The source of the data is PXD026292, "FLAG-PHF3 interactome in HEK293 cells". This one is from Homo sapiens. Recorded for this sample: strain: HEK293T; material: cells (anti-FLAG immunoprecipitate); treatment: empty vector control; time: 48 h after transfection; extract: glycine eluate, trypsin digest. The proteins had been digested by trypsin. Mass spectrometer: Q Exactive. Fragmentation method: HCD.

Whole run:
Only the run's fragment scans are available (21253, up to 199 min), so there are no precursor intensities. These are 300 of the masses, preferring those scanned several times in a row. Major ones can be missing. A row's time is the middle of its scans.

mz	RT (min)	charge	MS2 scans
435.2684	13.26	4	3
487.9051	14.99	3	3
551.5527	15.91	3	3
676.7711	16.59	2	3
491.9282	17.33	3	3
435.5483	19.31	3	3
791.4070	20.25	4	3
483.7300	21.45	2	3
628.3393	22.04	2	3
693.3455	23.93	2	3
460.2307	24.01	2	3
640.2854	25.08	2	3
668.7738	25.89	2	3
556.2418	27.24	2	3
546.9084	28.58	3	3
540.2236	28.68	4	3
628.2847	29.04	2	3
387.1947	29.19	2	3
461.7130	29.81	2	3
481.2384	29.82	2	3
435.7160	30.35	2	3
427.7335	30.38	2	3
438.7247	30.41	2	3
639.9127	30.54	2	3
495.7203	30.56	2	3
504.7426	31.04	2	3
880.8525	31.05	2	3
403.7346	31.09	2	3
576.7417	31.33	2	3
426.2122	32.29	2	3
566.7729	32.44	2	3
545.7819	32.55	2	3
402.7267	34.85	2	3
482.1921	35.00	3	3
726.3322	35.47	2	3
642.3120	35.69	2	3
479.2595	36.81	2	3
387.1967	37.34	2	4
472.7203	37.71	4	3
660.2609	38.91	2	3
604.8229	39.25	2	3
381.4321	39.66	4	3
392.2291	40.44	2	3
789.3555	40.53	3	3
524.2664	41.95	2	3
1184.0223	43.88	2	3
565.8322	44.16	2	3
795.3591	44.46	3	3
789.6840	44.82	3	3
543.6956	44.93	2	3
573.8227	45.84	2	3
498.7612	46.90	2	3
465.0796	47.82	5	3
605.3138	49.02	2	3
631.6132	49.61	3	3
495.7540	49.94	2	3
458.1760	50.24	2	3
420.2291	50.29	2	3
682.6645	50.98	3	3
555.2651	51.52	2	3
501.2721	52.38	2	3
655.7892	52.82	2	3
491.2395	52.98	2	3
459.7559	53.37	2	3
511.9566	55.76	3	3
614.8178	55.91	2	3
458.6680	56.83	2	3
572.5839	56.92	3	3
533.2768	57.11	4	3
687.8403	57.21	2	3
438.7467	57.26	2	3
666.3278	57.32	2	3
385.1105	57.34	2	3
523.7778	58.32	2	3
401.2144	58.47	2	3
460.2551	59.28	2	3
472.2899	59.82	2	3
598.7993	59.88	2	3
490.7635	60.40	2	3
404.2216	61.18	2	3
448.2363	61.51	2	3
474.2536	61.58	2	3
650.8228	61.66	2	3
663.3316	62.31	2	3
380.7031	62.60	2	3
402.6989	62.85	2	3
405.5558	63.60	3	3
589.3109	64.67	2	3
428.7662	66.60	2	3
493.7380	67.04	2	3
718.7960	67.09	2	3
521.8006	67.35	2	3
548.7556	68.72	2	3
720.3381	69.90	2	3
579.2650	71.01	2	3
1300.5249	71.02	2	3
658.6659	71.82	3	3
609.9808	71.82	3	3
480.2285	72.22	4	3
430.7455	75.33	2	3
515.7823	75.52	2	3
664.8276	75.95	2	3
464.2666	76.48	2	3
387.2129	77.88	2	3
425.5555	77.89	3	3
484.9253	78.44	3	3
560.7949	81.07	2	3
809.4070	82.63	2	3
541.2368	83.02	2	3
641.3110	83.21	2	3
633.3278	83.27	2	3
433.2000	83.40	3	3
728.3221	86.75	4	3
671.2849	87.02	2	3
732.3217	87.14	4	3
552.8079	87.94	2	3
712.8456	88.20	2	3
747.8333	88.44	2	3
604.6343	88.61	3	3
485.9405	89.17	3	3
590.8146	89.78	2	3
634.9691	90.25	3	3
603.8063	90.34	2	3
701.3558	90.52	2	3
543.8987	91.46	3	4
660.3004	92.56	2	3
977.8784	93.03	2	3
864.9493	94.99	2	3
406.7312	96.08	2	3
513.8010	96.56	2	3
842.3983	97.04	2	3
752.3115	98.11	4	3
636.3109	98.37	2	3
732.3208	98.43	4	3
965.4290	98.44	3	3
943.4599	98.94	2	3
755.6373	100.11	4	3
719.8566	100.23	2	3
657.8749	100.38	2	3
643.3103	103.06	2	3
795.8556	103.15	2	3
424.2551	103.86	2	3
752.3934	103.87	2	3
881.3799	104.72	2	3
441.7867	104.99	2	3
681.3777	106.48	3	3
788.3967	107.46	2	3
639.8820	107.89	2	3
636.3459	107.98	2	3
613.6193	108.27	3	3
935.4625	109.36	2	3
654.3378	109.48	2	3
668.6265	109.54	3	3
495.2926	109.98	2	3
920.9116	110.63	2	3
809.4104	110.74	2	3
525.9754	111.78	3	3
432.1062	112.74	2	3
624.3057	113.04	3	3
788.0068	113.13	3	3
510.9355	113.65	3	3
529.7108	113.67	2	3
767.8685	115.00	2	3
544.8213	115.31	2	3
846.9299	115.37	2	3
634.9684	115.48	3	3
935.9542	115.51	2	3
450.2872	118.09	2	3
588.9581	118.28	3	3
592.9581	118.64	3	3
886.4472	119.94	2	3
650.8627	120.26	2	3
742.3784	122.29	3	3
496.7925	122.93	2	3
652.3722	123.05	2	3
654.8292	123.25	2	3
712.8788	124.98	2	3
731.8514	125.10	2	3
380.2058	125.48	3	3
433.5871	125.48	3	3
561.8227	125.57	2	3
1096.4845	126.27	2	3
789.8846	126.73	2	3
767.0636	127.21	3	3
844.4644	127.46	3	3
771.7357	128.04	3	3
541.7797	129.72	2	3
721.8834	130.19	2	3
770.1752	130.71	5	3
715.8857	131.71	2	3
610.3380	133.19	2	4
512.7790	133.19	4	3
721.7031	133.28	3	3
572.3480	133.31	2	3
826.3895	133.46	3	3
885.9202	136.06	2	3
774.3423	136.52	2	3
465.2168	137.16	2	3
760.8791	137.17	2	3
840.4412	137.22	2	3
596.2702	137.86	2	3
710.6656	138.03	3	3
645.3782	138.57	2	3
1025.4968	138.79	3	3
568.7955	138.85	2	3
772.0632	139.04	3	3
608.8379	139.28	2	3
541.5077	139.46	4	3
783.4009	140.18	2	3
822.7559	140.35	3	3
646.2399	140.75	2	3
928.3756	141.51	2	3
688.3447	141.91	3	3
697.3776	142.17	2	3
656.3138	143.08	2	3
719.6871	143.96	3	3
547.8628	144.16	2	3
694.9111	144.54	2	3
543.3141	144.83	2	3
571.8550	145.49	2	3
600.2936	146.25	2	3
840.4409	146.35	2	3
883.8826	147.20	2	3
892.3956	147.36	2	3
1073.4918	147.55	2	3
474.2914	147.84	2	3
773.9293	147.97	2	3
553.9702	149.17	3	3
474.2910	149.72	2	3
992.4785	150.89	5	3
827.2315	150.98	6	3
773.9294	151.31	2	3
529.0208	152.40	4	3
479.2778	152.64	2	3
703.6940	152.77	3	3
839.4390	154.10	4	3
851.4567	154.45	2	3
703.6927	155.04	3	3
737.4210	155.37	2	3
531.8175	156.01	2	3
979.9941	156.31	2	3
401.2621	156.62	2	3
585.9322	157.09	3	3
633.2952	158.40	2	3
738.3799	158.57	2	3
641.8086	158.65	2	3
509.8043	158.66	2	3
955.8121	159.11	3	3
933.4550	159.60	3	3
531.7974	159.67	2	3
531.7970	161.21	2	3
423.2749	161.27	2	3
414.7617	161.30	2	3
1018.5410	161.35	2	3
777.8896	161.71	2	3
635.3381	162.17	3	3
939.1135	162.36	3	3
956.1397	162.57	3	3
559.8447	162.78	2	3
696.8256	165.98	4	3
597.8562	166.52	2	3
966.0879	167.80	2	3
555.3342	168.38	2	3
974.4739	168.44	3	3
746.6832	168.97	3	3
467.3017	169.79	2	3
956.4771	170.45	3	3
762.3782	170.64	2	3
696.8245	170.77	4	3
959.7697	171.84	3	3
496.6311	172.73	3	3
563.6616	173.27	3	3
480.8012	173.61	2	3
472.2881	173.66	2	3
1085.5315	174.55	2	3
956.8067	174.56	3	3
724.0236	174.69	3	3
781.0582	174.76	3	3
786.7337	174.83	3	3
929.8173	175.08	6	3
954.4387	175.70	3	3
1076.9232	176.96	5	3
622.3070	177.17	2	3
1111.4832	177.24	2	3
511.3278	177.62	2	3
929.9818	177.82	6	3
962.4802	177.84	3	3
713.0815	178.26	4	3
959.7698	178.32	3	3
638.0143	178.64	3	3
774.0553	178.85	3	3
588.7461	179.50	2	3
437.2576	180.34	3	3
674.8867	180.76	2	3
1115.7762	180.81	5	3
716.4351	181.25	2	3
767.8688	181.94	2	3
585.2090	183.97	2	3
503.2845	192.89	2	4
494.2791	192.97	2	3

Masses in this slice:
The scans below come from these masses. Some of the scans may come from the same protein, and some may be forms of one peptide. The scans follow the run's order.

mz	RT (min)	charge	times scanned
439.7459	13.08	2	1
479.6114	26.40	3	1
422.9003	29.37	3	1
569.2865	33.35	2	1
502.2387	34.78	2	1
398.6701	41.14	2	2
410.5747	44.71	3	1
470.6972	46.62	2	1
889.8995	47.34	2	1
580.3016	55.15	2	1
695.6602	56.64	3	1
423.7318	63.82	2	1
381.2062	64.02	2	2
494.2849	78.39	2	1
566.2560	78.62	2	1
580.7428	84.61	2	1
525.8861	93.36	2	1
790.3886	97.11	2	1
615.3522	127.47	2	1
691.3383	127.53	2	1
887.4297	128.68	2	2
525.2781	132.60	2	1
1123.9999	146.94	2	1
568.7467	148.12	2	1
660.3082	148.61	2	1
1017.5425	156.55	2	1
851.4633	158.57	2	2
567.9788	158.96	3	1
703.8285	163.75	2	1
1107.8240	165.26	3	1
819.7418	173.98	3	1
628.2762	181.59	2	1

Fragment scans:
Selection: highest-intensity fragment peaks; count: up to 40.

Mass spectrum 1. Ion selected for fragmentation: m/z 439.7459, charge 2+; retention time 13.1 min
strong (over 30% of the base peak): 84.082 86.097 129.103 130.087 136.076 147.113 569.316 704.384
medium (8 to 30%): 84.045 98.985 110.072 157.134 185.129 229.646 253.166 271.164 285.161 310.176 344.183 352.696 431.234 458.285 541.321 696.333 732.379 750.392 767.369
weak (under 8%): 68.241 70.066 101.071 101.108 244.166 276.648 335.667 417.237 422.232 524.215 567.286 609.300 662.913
Top candidate: LRGNQYK
ID confidence: 70%
Peak assignments: immonium Q-NH3 = 84.045, immonium K-NH3 = 84.082, immonium L/I = 86.097, immonium Q = 101.071, immonium K = 101.108, y1-H2O = 129.103, y1-NH3 = 130.087, immonium Y = 136.076, y1 = 147.113, b2-NH3 = 253.166, b5-NH3(2+) = 276.648, b5(2+) = 285.161, y2 = 310.176, p-NH3(2+) = 431.234, a5 = 541.321, b5 = 569.316, y5 = 609.300, a6 = 704.384, b6 = 732.379

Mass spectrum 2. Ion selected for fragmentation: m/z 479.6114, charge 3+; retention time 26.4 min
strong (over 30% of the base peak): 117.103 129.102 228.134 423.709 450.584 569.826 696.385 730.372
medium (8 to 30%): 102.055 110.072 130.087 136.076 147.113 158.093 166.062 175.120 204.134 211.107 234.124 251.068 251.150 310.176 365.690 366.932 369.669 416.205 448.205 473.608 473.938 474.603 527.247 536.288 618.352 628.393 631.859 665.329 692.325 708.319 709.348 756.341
Top candidate: TTQALRHQRGLR
ID confidence: 45%
Peak assignments: immonium H = 110.072, y1-NH3 = 158.093, y1 = 175.120, p-H2O(3+) = 473.608, p-NH3(3+) = 473.938, b11(2+) = 631.859

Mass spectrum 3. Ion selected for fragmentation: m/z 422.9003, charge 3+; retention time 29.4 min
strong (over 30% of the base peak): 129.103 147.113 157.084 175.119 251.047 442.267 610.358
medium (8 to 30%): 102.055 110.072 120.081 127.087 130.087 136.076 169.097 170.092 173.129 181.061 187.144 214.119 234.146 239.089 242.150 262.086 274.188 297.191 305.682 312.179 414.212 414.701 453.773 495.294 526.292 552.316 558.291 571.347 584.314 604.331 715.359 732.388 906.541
Top candidate: VNM(+15.99)PAKPAPPTK
ID confidence: 99%
Peak assignments: y1-H2O = 129.103, y1-NH3 = 130.087, y1 = 147.113, b2 = 214.119, internal PAK = 297.191, y6(2+) = 305.682, y4 = 442.267, y9(2+) = 453.773, y5-H2O = 495.294, y11-CH4SO(2+) = 552.316, y11(2+) = 584.314, y6 = 610.358, y9 = 906.541

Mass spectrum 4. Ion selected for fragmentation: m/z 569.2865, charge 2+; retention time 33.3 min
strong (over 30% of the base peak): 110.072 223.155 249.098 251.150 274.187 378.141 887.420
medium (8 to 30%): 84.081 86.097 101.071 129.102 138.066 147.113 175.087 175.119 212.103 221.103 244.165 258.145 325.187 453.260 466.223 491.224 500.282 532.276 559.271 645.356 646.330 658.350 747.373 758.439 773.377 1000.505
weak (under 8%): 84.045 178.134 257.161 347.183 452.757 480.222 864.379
Top candidate: HINDSAPEVR
ID confidence: 99%
Peak assignments: immonium E-H2O = 84.045, immonium L/I = 86.097, immonium H = 110.072, y1 = 175.119, a2 = 223.155, b2 = 251.150, y2-NH3 = 257.161, y2 = 274.187, b3-H2O = 347.183, b4 = 480.222, y4 = 500.282, y6 = 658.350, y7 = 773.377, b8 = 864.379, y8 = 887.420, y9 = 1000.505

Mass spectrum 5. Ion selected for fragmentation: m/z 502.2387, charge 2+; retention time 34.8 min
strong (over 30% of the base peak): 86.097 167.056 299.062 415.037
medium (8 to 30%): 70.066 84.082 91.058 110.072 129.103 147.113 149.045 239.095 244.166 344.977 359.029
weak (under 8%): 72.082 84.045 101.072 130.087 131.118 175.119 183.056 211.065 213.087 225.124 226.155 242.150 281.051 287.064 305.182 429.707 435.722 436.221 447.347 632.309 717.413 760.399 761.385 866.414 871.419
Top candidate: HC(+45.99)TASTLPK
ID confidence: 99%
Peak assignments: immonium P = 70.066, immonium K-NH3 = 84.082, immonium L/I = 86.097, immonium H = 110.072, y1-H2O = 129.103, y1-NH3 = 130.087, y1 = 147.113, y2-H2O = 226.155, y2 = 244.166, b2 = 287.064, y7 = 717.413, y8 = 866.414

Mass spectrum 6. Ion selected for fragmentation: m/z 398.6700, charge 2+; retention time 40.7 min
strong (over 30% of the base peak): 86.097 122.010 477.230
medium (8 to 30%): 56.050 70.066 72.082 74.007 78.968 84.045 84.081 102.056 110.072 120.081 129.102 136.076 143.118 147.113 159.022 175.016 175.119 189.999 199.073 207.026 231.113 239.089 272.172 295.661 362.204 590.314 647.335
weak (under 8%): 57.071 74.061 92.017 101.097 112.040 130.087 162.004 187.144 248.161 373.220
Top candidate: C(+45.99)GLDNTK
ID confidence: 99%
Peak assignments: immonium T = 74.061, immonium K-NH3 = 84.081, immonium L/I = 86.097, a1 = 122.010, y1-H2O = 129.102, y1-NH3 = 130.087, y1 = 147.113, b2 = 207.026, y2 = 248.161, y5(2+) = 295.661, y3 = 362.204, y4 = 477.230, y5 = 590.314, y6 = 647.335

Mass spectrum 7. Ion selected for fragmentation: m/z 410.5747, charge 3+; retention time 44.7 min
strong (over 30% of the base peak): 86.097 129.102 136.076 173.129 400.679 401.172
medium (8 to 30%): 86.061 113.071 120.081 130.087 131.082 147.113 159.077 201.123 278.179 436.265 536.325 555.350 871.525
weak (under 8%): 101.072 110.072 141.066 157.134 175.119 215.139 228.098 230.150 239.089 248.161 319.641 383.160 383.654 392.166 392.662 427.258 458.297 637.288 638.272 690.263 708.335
Top candidate: GTSISTKPPLTK
ID confidence: 99%
Peak assignments: immonium L/I = 86.097, y1-H2O = 129.102, y1-NH3 = 130.087, a2 = 131.082, b2-H2O = 141.066, y1 = 147.113, b2 = 159.077, b3-H2O = 228.098, y2-H2O = 230.150, y2 = 248.161, y5(2+) = 278.179, y8-H2O(2+) = 427.258, y8(2+) = 436.265, y4 = 458.297, y10(2+) = 536.325, y5 = 555.350, y8 = 871.525

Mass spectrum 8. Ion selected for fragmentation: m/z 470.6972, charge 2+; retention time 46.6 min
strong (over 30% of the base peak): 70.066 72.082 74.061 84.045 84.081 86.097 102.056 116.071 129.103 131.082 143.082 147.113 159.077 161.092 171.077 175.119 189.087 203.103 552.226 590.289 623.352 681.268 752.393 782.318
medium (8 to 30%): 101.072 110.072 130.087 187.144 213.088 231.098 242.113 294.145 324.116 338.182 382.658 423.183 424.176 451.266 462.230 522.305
Top candidate: GTTEEVC(+45.99)R
ID confidence: 99%
Peak assignments: immonium V = 72.082, immonium T = 74.061, immonium E-H2O = 84.045, immonium E = 102.056, a2 = 131.082, b2 = 159.077, y1 = 175.119, b3-H2O = 242.113, y2 = 324.116, y6-H2O(2+) = 382.658, y3 = 423.183, y4 = 552.226, y5 = 681.268, y6 = 782.318
Apparently also in the isolation window: STETALYR (2+, m/z 470.74): b2 = 189.087, y2 = 338.182, y3 = 451.266, y4 = 522.305, y5 = 623.352, y6 = 752.393

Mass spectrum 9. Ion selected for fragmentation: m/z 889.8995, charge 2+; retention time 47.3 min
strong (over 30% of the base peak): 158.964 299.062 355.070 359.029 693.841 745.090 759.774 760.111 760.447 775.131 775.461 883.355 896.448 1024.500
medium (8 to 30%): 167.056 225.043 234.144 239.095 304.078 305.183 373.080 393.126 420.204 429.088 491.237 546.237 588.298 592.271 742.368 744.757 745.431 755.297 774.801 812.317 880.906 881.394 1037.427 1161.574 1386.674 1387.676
Top candidate: ATC(+45.99)APQHGAPGPGPADASK
ID confidence: 99%
Peak assignments: y2 = 234.144, b3-H2O = 304.078, y3 = 305.183, b4 = 393.126, y4 = 420.204, internal PQHGA = 491.237, y6 = 588.298, y15(2+) = 693.841, y8 = 742.368, b7 = 755.297, b8 = 812.317, p-NH3(2+) = 881.394, b9 = 883.355, y10 = 896.448, y12 = 1024.500, b11 = 1037.427, y13 = 1161.574, y15 = 1386.674, y15 M+1 = 1387.676

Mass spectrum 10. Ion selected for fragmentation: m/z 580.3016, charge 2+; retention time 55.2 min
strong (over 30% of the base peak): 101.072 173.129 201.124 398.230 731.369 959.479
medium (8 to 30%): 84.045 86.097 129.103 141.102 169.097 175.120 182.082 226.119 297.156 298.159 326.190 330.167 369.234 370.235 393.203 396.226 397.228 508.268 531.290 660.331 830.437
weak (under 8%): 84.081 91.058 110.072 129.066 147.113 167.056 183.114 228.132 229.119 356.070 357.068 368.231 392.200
Top candidate: TVEVAEGEAVR
ID confidence: 99%
Peak assignments: immonium E-H2O = 84.045, a2 = 173.129, y1 = 175.120, b2-H2O = 183.114, b2 = 201.124, internal VE = 229.119, b3 = 330.167, y5 = 531.290, y6 = 660.331, y7 = 731.369, y8 = 830.437, y9 = 959.479

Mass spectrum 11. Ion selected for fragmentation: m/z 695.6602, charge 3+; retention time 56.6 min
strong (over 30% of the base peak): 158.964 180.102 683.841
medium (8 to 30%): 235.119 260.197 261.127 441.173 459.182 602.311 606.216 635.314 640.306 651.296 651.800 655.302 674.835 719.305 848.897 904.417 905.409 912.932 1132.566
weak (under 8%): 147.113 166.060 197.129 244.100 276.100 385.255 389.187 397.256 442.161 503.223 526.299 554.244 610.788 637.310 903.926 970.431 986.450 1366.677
Top candidate: IM(+15.99)QNTDPHSQEYVEHLK
ID confidence: 99%
Peak assignments: y1 = 147.113, b2-CH4SO = 197.129, internal PH = 235.119, y2 = 260.197, b2 = 261.127, internal M(+15.99)Q = 276.100, b3 = 389.187, y3 = 397.256, internal QNTD = 459.182, y4 = 526.299, y10(2+) = 635.314, b6-CH4SO = 655.302, y11-H2O(2+) = 674.835, y11(2+) = 683.841, b6 = 719.305, y14(2+) = 848.897, y15-H2O(2+) = 903.926, y15-NH3(2+) = 904.417, y15(2+) = 912.932, y16(2+) = 986.450, y9 = 1132.566, y11 = 1366.677

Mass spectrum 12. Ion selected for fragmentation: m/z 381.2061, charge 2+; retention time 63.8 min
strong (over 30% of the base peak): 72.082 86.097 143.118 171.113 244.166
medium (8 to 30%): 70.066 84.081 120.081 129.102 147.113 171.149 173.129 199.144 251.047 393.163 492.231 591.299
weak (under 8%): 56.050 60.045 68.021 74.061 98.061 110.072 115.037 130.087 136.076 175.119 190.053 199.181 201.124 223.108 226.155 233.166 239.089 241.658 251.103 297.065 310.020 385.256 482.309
Top candidate: AVVVC(+45.99)PK
ID confidence: 99%
Peak assignments: immonium P = 70.066, immonium V = 72.082, immonium K-NH3 = 84.081, y1-H2O = 129.102, y1-NH3 = 130.087, a2 = 143.118, y1 = 147.113, b2 = 171.113, internal VV-CO = 171.149, internal VV = 199.144, y2-H2O = 226.155, y2 = 244.166, y3 = 393.163, y4 = 492.231, y5 = 591.299

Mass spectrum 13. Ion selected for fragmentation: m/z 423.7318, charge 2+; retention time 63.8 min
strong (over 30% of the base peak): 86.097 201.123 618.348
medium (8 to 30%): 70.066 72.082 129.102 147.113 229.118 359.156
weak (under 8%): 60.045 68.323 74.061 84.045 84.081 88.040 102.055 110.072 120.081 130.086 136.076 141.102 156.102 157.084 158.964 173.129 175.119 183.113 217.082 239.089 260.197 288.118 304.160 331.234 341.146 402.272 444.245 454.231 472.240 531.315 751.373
Top candidate: DISEAALK
ID confidence: 99%
Peak assignments: immonium S = 60.045, immonium E-H2O = 84.045, immonium K-NH3 = 84.081, immonium L/I = 86.097, a1 = 88.040, immonium E = 102.055, y1-H2O = 129.102, y1-NH3 = 130.086, y1 = 147.113, a2 = 201.123, internal SE = 217.082, b2 = 229.118, y2 = 260.197, internal SEA = 288.118, y3 = 331.234, internal SEAA = 359.156, y4 = 402.272, y5 = 531.315, y6 = 618.348

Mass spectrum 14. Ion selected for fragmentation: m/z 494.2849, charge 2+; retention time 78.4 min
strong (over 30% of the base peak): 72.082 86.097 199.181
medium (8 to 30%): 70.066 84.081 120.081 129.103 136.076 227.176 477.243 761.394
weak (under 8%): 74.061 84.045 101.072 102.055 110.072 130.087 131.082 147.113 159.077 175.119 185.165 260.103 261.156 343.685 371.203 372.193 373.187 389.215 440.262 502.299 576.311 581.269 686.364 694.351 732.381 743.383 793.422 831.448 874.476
Top candidate: LLGW(+15.99)IQNK
ID confidence: 75%
Peak assignments: immonium Q-NH3 = 84.045, immonium K-NH3 = 84.081, immonium L/I = 86.097, immonium Q = 101.072, y1-H2O = 129.103, y1-NH3 = 130.087, y1 = 147.113, a2 = 199.181, b2 = 227.176, internal GW(+15.99) = 260.103, y2 = 261.156, y3-H2O = 371.203, y3-NH3 = 372.193, internal LGW(+15.99) = 373.187, y3 = 389.215, y4 = 502.299, y6 = 761.394, y7 = 874.476

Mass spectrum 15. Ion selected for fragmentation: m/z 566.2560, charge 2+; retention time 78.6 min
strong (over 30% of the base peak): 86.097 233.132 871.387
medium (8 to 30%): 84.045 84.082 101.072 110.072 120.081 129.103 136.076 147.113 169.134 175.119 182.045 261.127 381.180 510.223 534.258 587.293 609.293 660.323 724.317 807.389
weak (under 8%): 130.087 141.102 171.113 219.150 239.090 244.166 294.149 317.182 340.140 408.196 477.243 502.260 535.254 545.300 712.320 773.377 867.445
Top candidate: M(+15.99)IFDVESM(+15.99)K
ID confidence: 99%
Peak assignments: immonium E-H2O = 84.045, immonium K-NH3 = 84.082, immonium L/I = 86.097, immonium F = 120.081, y1-H2O = 129.103, y1-NH3 = 130.087, y1 = 147.113, a2 = 233.132, b2 = 261.127, y2 = 294.149, y3-CH4SO = 317.182, y3 = 381.180, b3 = 408.196, y4 = 510.223, p-CH4SO(2+) = 534.258, y5 = 609.293, y6-CH4SO = 660.323, y6 = 724.317, y7-CH4SO = 807.389, y7 = 871.387

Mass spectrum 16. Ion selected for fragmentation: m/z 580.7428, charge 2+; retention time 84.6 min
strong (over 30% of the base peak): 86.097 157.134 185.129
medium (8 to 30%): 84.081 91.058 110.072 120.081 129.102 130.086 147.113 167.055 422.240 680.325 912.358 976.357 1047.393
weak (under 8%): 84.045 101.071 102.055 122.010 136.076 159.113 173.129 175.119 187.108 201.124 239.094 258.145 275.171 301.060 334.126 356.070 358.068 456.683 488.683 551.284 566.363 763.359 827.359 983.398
Top candidate: LAC(+45.99)M(+15.99)EEFQK
ID confidence: 99%
Peak assignments: immonium E-H2O = 84.045, immonium K-NH3 = 84.081, immonium L/I = 86.097, immonium Q = 101.071, immonium E = 102.055, immonium F = 120.081, y1-H2O = 129.102, y1-NH3 = 130.086, y1 = 147.113, a2 = 157.134, b2 = 185.129, y2-NH3 = 258.145, y2 = 275.171, b3 = 334.126, y3 = 422.240, y7-CH4SO(2+) = 456.683, y7(2+) = 488.683, y4 = 551.284, y5 = 680.325, y6-CH4SO = 763.359, y6 = 827.359, y7-CH4SO = 912.358, y7 = 976.357, y8-CH4SO = 983.398, y8 = 1047.393

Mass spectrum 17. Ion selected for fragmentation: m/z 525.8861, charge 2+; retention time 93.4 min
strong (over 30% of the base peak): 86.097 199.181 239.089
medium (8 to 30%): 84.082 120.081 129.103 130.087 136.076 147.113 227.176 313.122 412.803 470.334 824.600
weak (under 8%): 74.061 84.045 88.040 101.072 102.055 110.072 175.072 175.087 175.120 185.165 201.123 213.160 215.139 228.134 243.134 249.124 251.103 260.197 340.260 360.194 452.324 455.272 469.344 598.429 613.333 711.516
Top candidate: IILLKPIIK
ID confidence: 99%
Peak assignments: immonium K-NH3 = 84.082, immonium L/I = 86.097, y1-H2O = 129.103, y1-NH3 = 130.087, y1 = 147.113, a2 = 199.181, b2 = 227.176, y2 = 260.197, b3 = 340.260, y7(2+) = 412.803, y4-H2O = 452.324, y8(2+) = 469.344, y4 = 470.334, y5 = 598.429, y6 = 711.516, y7 = 824.600

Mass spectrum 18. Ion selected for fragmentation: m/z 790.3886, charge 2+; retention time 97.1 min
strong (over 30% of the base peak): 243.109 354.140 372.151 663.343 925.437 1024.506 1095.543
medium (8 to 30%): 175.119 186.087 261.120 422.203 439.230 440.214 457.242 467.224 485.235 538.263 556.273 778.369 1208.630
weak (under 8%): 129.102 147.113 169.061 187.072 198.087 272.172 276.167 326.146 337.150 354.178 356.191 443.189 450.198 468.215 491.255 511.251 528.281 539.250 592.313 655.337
Top candidate: EGGQIAVFDATNTTR
ID confidence: 99%
Peak assignments: b2-H2O = 169.061, y1 = 175.119, internal GQ = 186.087, b2 = 187.072, internal GGQ = 243.109, y2 = 276.167, b4-H2O = 354.140, internal GGQI = 356.191, b4 = 372.151, a5 = 457.242, b5-H2O = 467.224, b5 = 485.235, y4 = 491.255, a6 = 528.281, b6-H2O = 538.263, b6-NH3 = 539.250, b6 = 556.273, b7 = 655.337, y6 = 663.343, y7 = 778.369, y8 = 925.437, y9 = 1024.506, y10 = 1095.543, y11 = 1208.630

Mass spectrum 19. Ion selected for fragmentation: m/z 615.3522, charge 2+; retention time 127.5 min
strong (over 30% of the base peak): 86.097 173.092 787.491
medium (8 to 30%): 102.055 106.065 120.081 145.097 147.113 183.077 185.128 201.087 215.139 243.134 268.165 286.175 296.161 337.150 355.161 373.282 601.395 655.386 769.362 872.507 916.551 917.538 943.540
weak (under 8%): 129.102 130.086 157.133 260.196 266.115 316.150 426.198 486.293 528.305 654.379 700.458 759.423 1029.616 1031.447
Top candidate: EALESVEVLIK
ID confidence: 99%
Peak assignments: immonium L/I = 86.097, a1 = 102.055, y1-H2O = 129.102, y1-NH3 = 130.086, y1 = 147.113, internal AL-CO = 157.133, a2 = 173.092, b2-H2O = 183.077, internal AL = 185.128, b2 = 201.087, internal LE-CO = 215.139, internal LE = 243.134, y2 = 260.196, a3 = 286.175, b3-H2O = 296.161, internal ESV = 316.150, y3 = 373.282, y5 = 601.395, y6 = 700.458, y7 = 787.491, y8 = 916.551, y9 = 1029.616

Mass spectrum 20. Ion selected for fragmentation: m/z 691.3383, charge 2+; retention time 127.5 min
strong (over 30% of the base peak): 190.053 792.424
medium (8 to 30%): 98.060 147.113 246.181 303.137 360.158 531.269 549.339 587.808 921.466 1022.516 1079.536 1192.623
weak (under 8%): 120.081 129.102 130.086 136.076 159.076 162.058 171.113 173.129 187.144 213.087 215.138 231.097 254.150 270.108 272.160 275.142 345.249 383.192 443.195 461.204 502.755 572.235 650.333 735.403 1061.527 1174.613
Top candidate: (+42.01)-M(+15.99)LGTEGGEGFVVK
ID confidence: 99%
Peak assignments: immonium F = 120.081, y1-H2O = 129.102, y1-NH3 = 130.086, y1 = 147.113, internal GT = 159.076, a1 = 162.058, internal LG = 171.113, b1 = 190.053, internal TE-H2O = 213.087, internal TE = 231.097, y2 = 246.181, internal LGT-H2O = 254.150, internal LGT = 272.160, a2 = 275.142, b2 = 303.137, y3 = 345.249, b3 = 360.158, b4-H2O = 443.195, b4 = 461.204, y10-H2O(2+) = 502.755, y11-H2O(2+) = 531.269, y5 = 549.339, b5-H2O = 572.235, y12-H2O(2+) = 587.808, y7 = 735.403, y8 = 792.424, y9 = 921.466, y10 = 1022.516, y11-H2O = 1061.527, y11 = 1079.536, y12-H2O = 1174.613, y12 = 1192.623

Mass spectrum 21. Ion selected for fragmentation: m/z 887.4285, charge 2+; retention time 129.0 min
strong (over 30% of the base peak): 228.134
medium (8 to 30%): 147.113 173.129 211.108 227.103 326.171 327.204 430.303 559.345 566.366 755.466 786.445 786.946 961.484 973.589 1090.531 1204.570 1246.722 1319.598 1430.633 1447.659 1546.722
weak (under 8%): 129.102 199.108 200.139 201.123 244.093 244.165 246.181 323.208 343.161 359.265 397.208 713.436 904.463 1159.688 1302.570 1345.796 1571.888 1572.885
Top candidate: VQVQDNEGC(+45.99)PVEALVK
ID confidence: 99%
Peak assignments: y1-H2O = 129.102, y1 = 147.113, a2 = 200.139, b2-NH3 = 211.108, b2 = 228.134, internal QD = 244.093, y2 = 246.181, internal PVE = 326.171, b3 = 327.204, internal VQD = 343.161, y3 = 359.265, internal PVEA = 397.208, y4 = 430.303, y5 = 559.345, y7 = 755.466, y8 = 904.463, y9 = 961.484, y10 = 1090.531, y11 = 1204.570, y12-NH3 = 1302.570, y12 = 1319.598, y13-NH3 = 1430.633, y13 = 1447.659, y14 = 1546.722

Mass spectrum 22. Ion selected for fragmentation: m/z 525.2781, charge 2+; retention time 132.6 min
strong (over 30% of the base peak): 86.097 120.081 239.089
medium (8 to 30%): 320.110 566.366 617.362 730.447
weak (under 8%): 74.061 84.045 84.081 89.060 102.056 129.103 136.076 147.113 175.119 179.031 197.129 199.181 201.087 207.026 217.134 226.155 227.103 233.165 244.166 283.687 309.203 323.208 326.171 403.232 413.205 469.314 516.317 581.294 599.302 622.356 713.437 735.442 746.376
Top candidate: GC(+45.99)ILTLVER
ID confidence: 99%
Peak assignments: immonium T = 74.061, immonium E-H2O = 84.045, immonium L/I = 86.097, immonium E = 102.056, y1 = 175.119, a2 = 179.031, b2 = 207.026, b3 = 320.110, y3 = 403.232, y4 = 516.317, y5 = 617.362, y6 = 730.447

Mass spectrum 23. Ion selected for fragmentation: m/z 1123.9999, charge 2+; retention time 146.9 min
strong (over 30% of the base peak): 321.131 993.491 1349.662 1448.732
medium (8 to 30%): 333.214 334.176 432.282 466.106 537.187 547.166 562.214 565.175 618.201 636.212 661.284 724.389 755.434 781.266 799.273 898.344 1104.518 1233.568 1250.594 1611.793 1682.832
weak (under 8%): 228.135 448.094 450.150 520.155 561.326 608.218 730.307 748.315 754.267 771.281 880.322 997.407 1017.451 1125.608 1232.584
Top candidate: DGSC(+45.99)GVAYVVQEPGDYEVSVK
ID confidence: 99%
Peak assignments: internal VQ = 228.135, y3 = 333.214, internal VAY = 334.176, y4 = 432.282, b5-H2O = 448.094, b5 = 466.106, b6-H2O = 547.166, y5 = 561.326, internal PGDYE = 562.214, b6 = 565.175, a7 = 608.218, b7-H2O = 618.201, b7 = 636.212, internal PGDYEV = 661.284, y6 = 724.389, a8 = 771.281, b8-H2O = 781.266, b8 = 799.273, b9 = 898.344, y9 = 993.491, b10 = 997.407, y10-H2O = 1104.518, y11-H2O = 1232.584, y11-NH3 = 1233.568, y11 = 1250.594, y12 = 1349.662, y13 = 1448.732, y14 = 1611.793, y15 = 1682.832

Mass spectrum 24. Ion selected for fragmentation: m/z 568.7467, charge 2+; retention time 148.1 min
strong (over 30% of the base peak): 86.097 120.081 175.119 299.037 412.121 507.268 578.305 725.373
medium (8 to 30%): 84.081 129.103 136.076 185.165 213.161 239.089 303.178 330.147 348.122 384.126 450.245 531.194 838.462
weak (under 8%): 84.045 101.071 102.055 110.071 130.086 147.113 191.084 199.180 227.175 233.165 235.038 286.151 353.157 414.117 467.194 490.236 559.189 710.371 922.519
Top candidate: M(+15.99)C(+47.98)LFAGFQR
ID confidence: 90%
Peak assignments: immonium Q-NH3 = 84.045, immonium L/I = 86.097, immonium Q = 101.071, immonium F = 120.081, y1 = 175.119, b2-CH4SO = 235.038, y2-NH3 = 286.151, b2 = 299.037, y2 = 303.178, b3-CH4SO = 348.122, a3 = 384.126, b3 = 412.121, y3 = 450.245, y4-NH3 = 490.236, y4 = 507.268, a4 = 531.194, b4 = 559.189, y5 = 578.305, y6 = 725.373, y7 = 838.462

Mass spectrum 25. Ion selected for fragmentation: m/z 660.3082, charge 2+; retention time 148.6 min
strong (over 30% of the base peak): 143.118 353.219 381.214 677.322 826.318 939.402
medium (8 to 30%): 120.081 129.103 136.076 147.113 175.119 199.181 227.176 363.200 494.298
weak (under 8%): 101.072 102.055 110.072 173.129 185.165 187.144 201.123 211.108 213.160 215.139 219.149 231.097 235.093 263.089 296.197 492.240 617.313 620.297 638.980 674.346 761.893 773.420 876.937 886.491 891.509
Top candidate: (-17.03)-QVGIIC(+45.99)GQESTR
ID confidence: 99%
Peak assignments: immonium Q = 101.072, immonium E = 102.055, y1 = 175.119, internal II-CO = 199.181, b2 = 211.108, internal II = 227.176, internal IC(+45.99)-CO = 235.093, internal IC(+45.99) = 263.089, a4 = 353.219, y3 = 363.200, b4 = 381.214, y4 = 492.240, b5 = 494.298, y5 = 620.297, y6 = 677.322, y7 = 826.318, y8 = 939.402

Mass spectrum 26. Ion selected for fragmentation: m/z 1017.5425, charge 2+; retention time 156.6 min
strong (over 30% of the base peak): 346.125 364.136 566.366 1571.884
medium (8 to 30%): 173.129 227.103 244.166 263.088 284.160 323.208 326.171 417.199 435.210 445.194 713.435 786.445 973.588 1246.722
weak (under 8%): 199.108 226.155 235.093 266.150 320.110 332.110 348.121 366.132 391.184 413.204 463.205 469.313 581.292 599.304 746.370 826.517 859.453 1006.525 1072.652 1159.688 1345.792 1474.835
Top candidate: no confident match

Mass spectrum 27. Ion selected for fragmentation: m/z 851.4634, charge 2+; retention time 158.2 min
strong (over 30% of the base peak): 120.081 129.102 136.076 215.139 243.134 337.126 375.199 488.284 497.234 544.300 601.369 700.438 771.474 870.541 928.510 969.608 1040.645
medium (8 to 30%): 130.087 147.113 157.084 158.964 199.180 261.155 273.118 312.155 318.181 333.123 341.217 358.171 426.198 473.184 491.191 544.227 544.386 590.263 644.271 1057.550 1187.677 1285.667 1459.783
Top candidate: EISGGAM(+15.99)AVVAVLLNNK
ID confidence: 99%
Peak assignments: y1-H2O = 129.102, y1-NH3 = 130.087, y1 = 147.113, a2 = 215.139, b2 = 243.134, y2 = 261.155, internal SGGA = 273.118, b3-H2O = 312.155, internal GGAM(+15.99) = 333.123, internal LLN = 341.217, y3-NH3 = 358.171, y3 = 375.199, b5-H2O = 426.198, y4 = 488.284, b6-H2O = 497.234, y5 = 601.369, b7-H2O = 644.271, y6 = 700.438, y7 = 771.474, y8 = 870.541, y9 = 969.608, y10 = 1040.645, y11 = 1187.677, y15 = 1459.783

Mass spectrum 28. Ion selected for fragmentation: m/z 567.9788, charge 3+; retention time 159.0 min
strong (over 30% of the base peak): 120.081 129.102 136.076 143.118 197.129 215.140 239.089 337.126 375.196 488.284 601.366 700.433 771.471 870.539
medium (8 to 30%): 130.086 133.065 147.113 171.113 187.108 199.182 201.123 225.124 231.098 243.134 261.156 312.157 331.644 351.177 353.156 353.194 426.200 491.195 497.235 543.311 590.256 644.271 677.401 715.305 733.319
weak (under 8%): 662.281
The same neutral mass as scan 27, in a different charge state. Recurring here: that scan's y1, y2, y3, y4, y5, y6, y7 and y8.
Top candidate: EISGGAM(+15.99)AVVAVLLNNK
ID confidence: 99%
Peak assignments: y1-H2O = 129.102, y1-NH3 = 130.086, internal AV-CO = 143.118, y1 = 147.113, internal AV = 171.113, internal IS = 201.123, a2 = 215.140, b2-H2O = 225.124, b2 = 243.134, y2 = 261.156, b3-H2O = 312.157, y3 = 375.196, b5-H2O = 426.200, y4 = 488.284, b6-H2O = 497.235, y5 = 601.366, b7-H2O = 644.271, b7 = 662.281, y6 = 700.433, b8-H2O = 715.305, b8 = 733.319, y7 = 771.471, y8 = 870.539

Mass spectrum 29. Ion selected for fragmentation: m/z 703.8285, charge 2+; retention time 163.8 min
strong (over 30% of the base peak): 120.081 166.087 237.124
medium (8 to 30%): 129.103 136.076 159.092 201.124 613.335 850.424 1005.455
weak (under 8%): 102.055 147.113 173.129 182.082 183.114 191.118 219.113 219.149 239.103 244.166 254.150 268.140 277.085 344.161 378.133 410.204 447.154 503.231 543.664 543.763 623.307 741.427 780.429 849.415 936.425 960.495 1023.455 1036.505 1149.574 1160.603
Top candidate: LSASSLTM(+15.99)ESFAF
ID confidence: 90%
Peak assignments: immonium E = 102.055, immonium F = 120.081, y1 = 166.087, a2 = 173.129, b2-H2O = 183.114, b2 = 201.124, y2-H2O = 219.113, y2 = 237.124, a3 = 244.166, b3-H2O = 254.150, internal M(+15.99)E = 277.085, internal TM(+15.99)E = 378.133, b10-H2O = 1005.455

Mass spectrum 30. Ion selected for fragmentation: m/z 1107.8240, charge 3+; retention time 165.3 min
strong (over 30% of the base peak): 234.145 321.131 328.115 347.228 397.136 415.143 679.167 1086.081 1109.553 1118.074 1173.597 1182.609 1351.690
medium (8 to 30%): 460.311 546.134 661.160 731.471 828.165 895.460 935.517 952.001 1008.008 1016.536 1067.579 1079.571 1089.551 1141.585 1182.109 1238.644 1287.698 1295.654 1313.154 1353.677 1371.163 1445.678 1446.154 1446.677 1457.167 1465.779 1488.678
Top candidate: ESESC(+45.99)DC(+45.99)LQGFQLTHSLGGGTGSGM(+15.99)GTLLISK
ID confidence: 90%
Peak assignments: y2 = 234.145, b3-H2O = 328.115, y3 = 347.228, b4-H2O = 415.143, y4 = 460.311, b6-H2O = 679.167, y7 = 731.471, b7-H2O = 828.165, y19(2+) = 895.460, y9 = 935.517, y20(2+) = 952.001, y11 = 1079.571, y23-CH4SO(2+) = 1086.081, y22(2+) = 1089.551, y23-NH3(2+) = 1109.553, y23(2+) = 1118.074, y24-NH3(2+) = 1173.597, y24(2+) = 1182.109, y24(2+) M+1 = 1182.609, y25(2+) = 1238.644, y15-CH4SO = 1287.698, y26(2+) = 1313.154, y15 = 1351.690, y29(2+) = 1488.678

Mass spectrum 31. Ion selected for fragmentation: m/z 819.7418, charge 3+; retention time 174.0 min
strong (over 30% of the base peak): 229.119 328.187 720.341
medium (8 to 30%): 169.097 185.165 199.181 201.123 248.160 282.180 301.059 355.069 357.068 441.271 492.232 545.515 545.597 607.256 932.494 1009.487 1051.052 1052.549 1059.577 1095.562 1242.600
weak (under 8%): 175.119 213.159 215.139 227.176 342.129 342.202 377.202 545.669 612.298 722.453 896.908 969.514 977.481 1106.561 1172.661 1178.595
Top candidate: VEVLPALTDNYM(+15.99)YLVIDDETK
ID confidence: 99%
Peak assignments: internal PA = 169.097, internal VL-CO = 185.165, a2 = 201.123, internal VL = 213.159, internal LT = 215.139, b2 = 229.119, y2 = 248.160, internal LPA = 282.180, b3 = 328.187, internal EVL = 342.202, y3 = 377.202, b4 = 441.271, y4 = 492.232, y5 = 607.256, internal PALTDN = 612.298, y6 = 720.341, b7 = 722.453, y8 = 932.494, b10 = 1052.549, y9 = 1095.562, y19-NH3(2+) = 1106.561, y10-CH4SO = 1178.595, y10 = 1242.600

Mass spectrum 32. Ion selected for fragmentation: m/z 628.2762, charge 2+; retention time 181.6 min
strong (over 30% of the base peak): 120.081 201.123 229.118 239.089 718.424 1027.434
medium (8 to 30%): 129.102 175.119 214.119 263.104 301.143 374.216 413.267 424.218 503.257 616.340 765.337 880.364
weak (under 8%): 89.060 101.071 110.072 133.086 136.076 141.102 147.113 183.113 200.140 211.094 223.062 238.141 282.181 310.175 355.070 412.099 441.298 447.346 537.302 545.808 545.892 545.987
Top candidate: DIFDC(+45.99)LEGAAR
ID confidence: 99%
Peak assignments: immonium F = 120.081, y1 = 175.119, a2 = 201.123, b2 = 229.118, internal FD = 263.104, y4 = 374.216, internal FDC(+45.99) = 412.099, y5 = 503.257, y6 = 616.340, y7 = 765.337, y8 = 880.364, y9 = 1027.434

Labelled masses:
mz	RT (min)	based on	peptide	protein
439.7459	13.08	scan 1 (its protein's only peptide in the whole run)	LRGNQYK (uncertain)	MXRA7, if the peptide is right (rests on one peptide)
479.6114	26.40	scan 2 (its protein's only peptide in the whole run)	TTQALRHQRGLR (only a guess)	CEP295, if the peptide is right (rests on one peptide)
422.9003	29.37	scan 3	VNM(+15.99)PAKPAPPTK	CKAP5
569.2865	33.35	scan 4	HINDSAPEVR	CKAP5
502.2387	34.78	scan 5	HC(+45.99)TASTLPK	CKAP5
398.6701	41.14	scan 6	C(+45.99)GLDNTK	CKAP5
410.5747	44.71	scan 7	GTSISTKPPLTK	RFC4
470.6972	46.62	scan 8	GTTEEVC(+45.99)R	EIF3CL (or a close relative)
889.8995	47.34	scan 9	ATC(+45.99)APQHGAPGPGPADASK	FLNA
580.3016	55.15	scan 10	TVEVAEGEAVR	MTDH
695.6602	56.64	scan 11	IM(+15.99)QNTDPHSQEYVEHLK	EIF3CL (or a close relative)
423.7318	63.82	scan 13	DISEAALK	PTCD3
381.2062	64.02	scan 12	AVVVC(+45.99)PK	HNRNPU
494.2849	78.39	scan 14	LLGW(+15.99)IQNK (uncertain)	FLNA (or a close relative), if the peptide is right
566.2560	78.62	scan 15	M(+15.99)IFDVESM(+15.99)K	PARP1
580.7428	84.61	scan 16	LAC(+45.99)M(+15.99)EEFQK	CKAP5
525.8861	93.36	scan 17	IILLKPIIK	CKAP5
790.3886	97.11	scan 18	EGGQIAVFDATNTTR	PFKFB3
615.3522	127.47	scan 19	EALESVEVLIK	CKAP5
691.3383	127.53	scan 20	(+42.01)-M(+15.99)LGTEGGEGFVVK	HNRNPH1
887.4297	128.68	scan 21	VQVQDNEGC(+45.99)PVEALVK	FLNA
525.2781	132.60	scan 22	GC(+45.99)ILTLVER	EIF3CL (or a close relative)
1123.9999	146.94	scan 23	DGSC(+45.99)GVAYVVQEPGDYEVSVK	FLNA
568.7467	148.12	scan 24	M(+15.99)C(+47.98)LFAGFQR	HNRNPU
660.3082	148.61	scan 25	(-17.03)-QVGIIC(+45.99)GQESTR	TAB1
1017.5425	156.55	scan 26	unassigned	-
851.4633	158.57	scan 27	EISGGAM(+15.99)AVVAVLLNNK	TAB1
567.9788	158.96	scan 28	EISGGAM(+15.99)AVVAVLLNNK	TAB1
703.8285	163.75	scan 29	LSASSLTM(+15.99)ESFAF	HNRNPU
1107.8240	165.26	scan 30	ESESC(+45.99)DC(+45.99)LQGFQLTHSLGGGTGSGM(+15.99)GTLLISK	TUBB2A (or a close relative)
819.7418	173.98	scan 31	VEVLPALTDNYM(+15.99)YLVIDDETK	HAGH
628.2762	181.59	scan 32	DIFDC(+45.99)LEGAAR	TSSC4

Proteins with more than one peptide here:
- Scans 3, 4, 5, 6, 16, 17 and 19: 7 peptides of Cytoskeleton-associated protein 5 (CKAP5, Q14008). These scans cover residues 159-167, 298-308, 426-434, 447-456, 617-625, 1078-1089 and 1946-1952 of its 2032 residues.
- Scans 8, 11 and 22: 3 peptides of Eukaryotic translation initiation factor 3 subunit C-like protein (EIF3CL, B5ME19). These scans cover residues 443-451, 459-475 and 495-502 of its 914 residues. Each could also come from a close relative.
- Scans 9, 21 and 23: 3 peptides of Filamin-A (FLNA, P21333). These scans cover residues 709-724, 2290-2310 and 2541-2559 of its 2647 residues. Scan 14 may belong here too.
- Scans 12, 24 and 29: 3 peptides of Heterogeneous nuclear ribonucleoprotein U (HNRNPU, Q00839). These scans cover residues 306-318, 593-601 and 603-609 of its 825 residues.
- Scans 25, 27 and 28: 2 peptides of TGF-beta-activated kinase 1 and MAP3K7-binding protein 1 (TAB1, Q15750). These scans cover residues 161-177 and 230-241 of its 504 residues.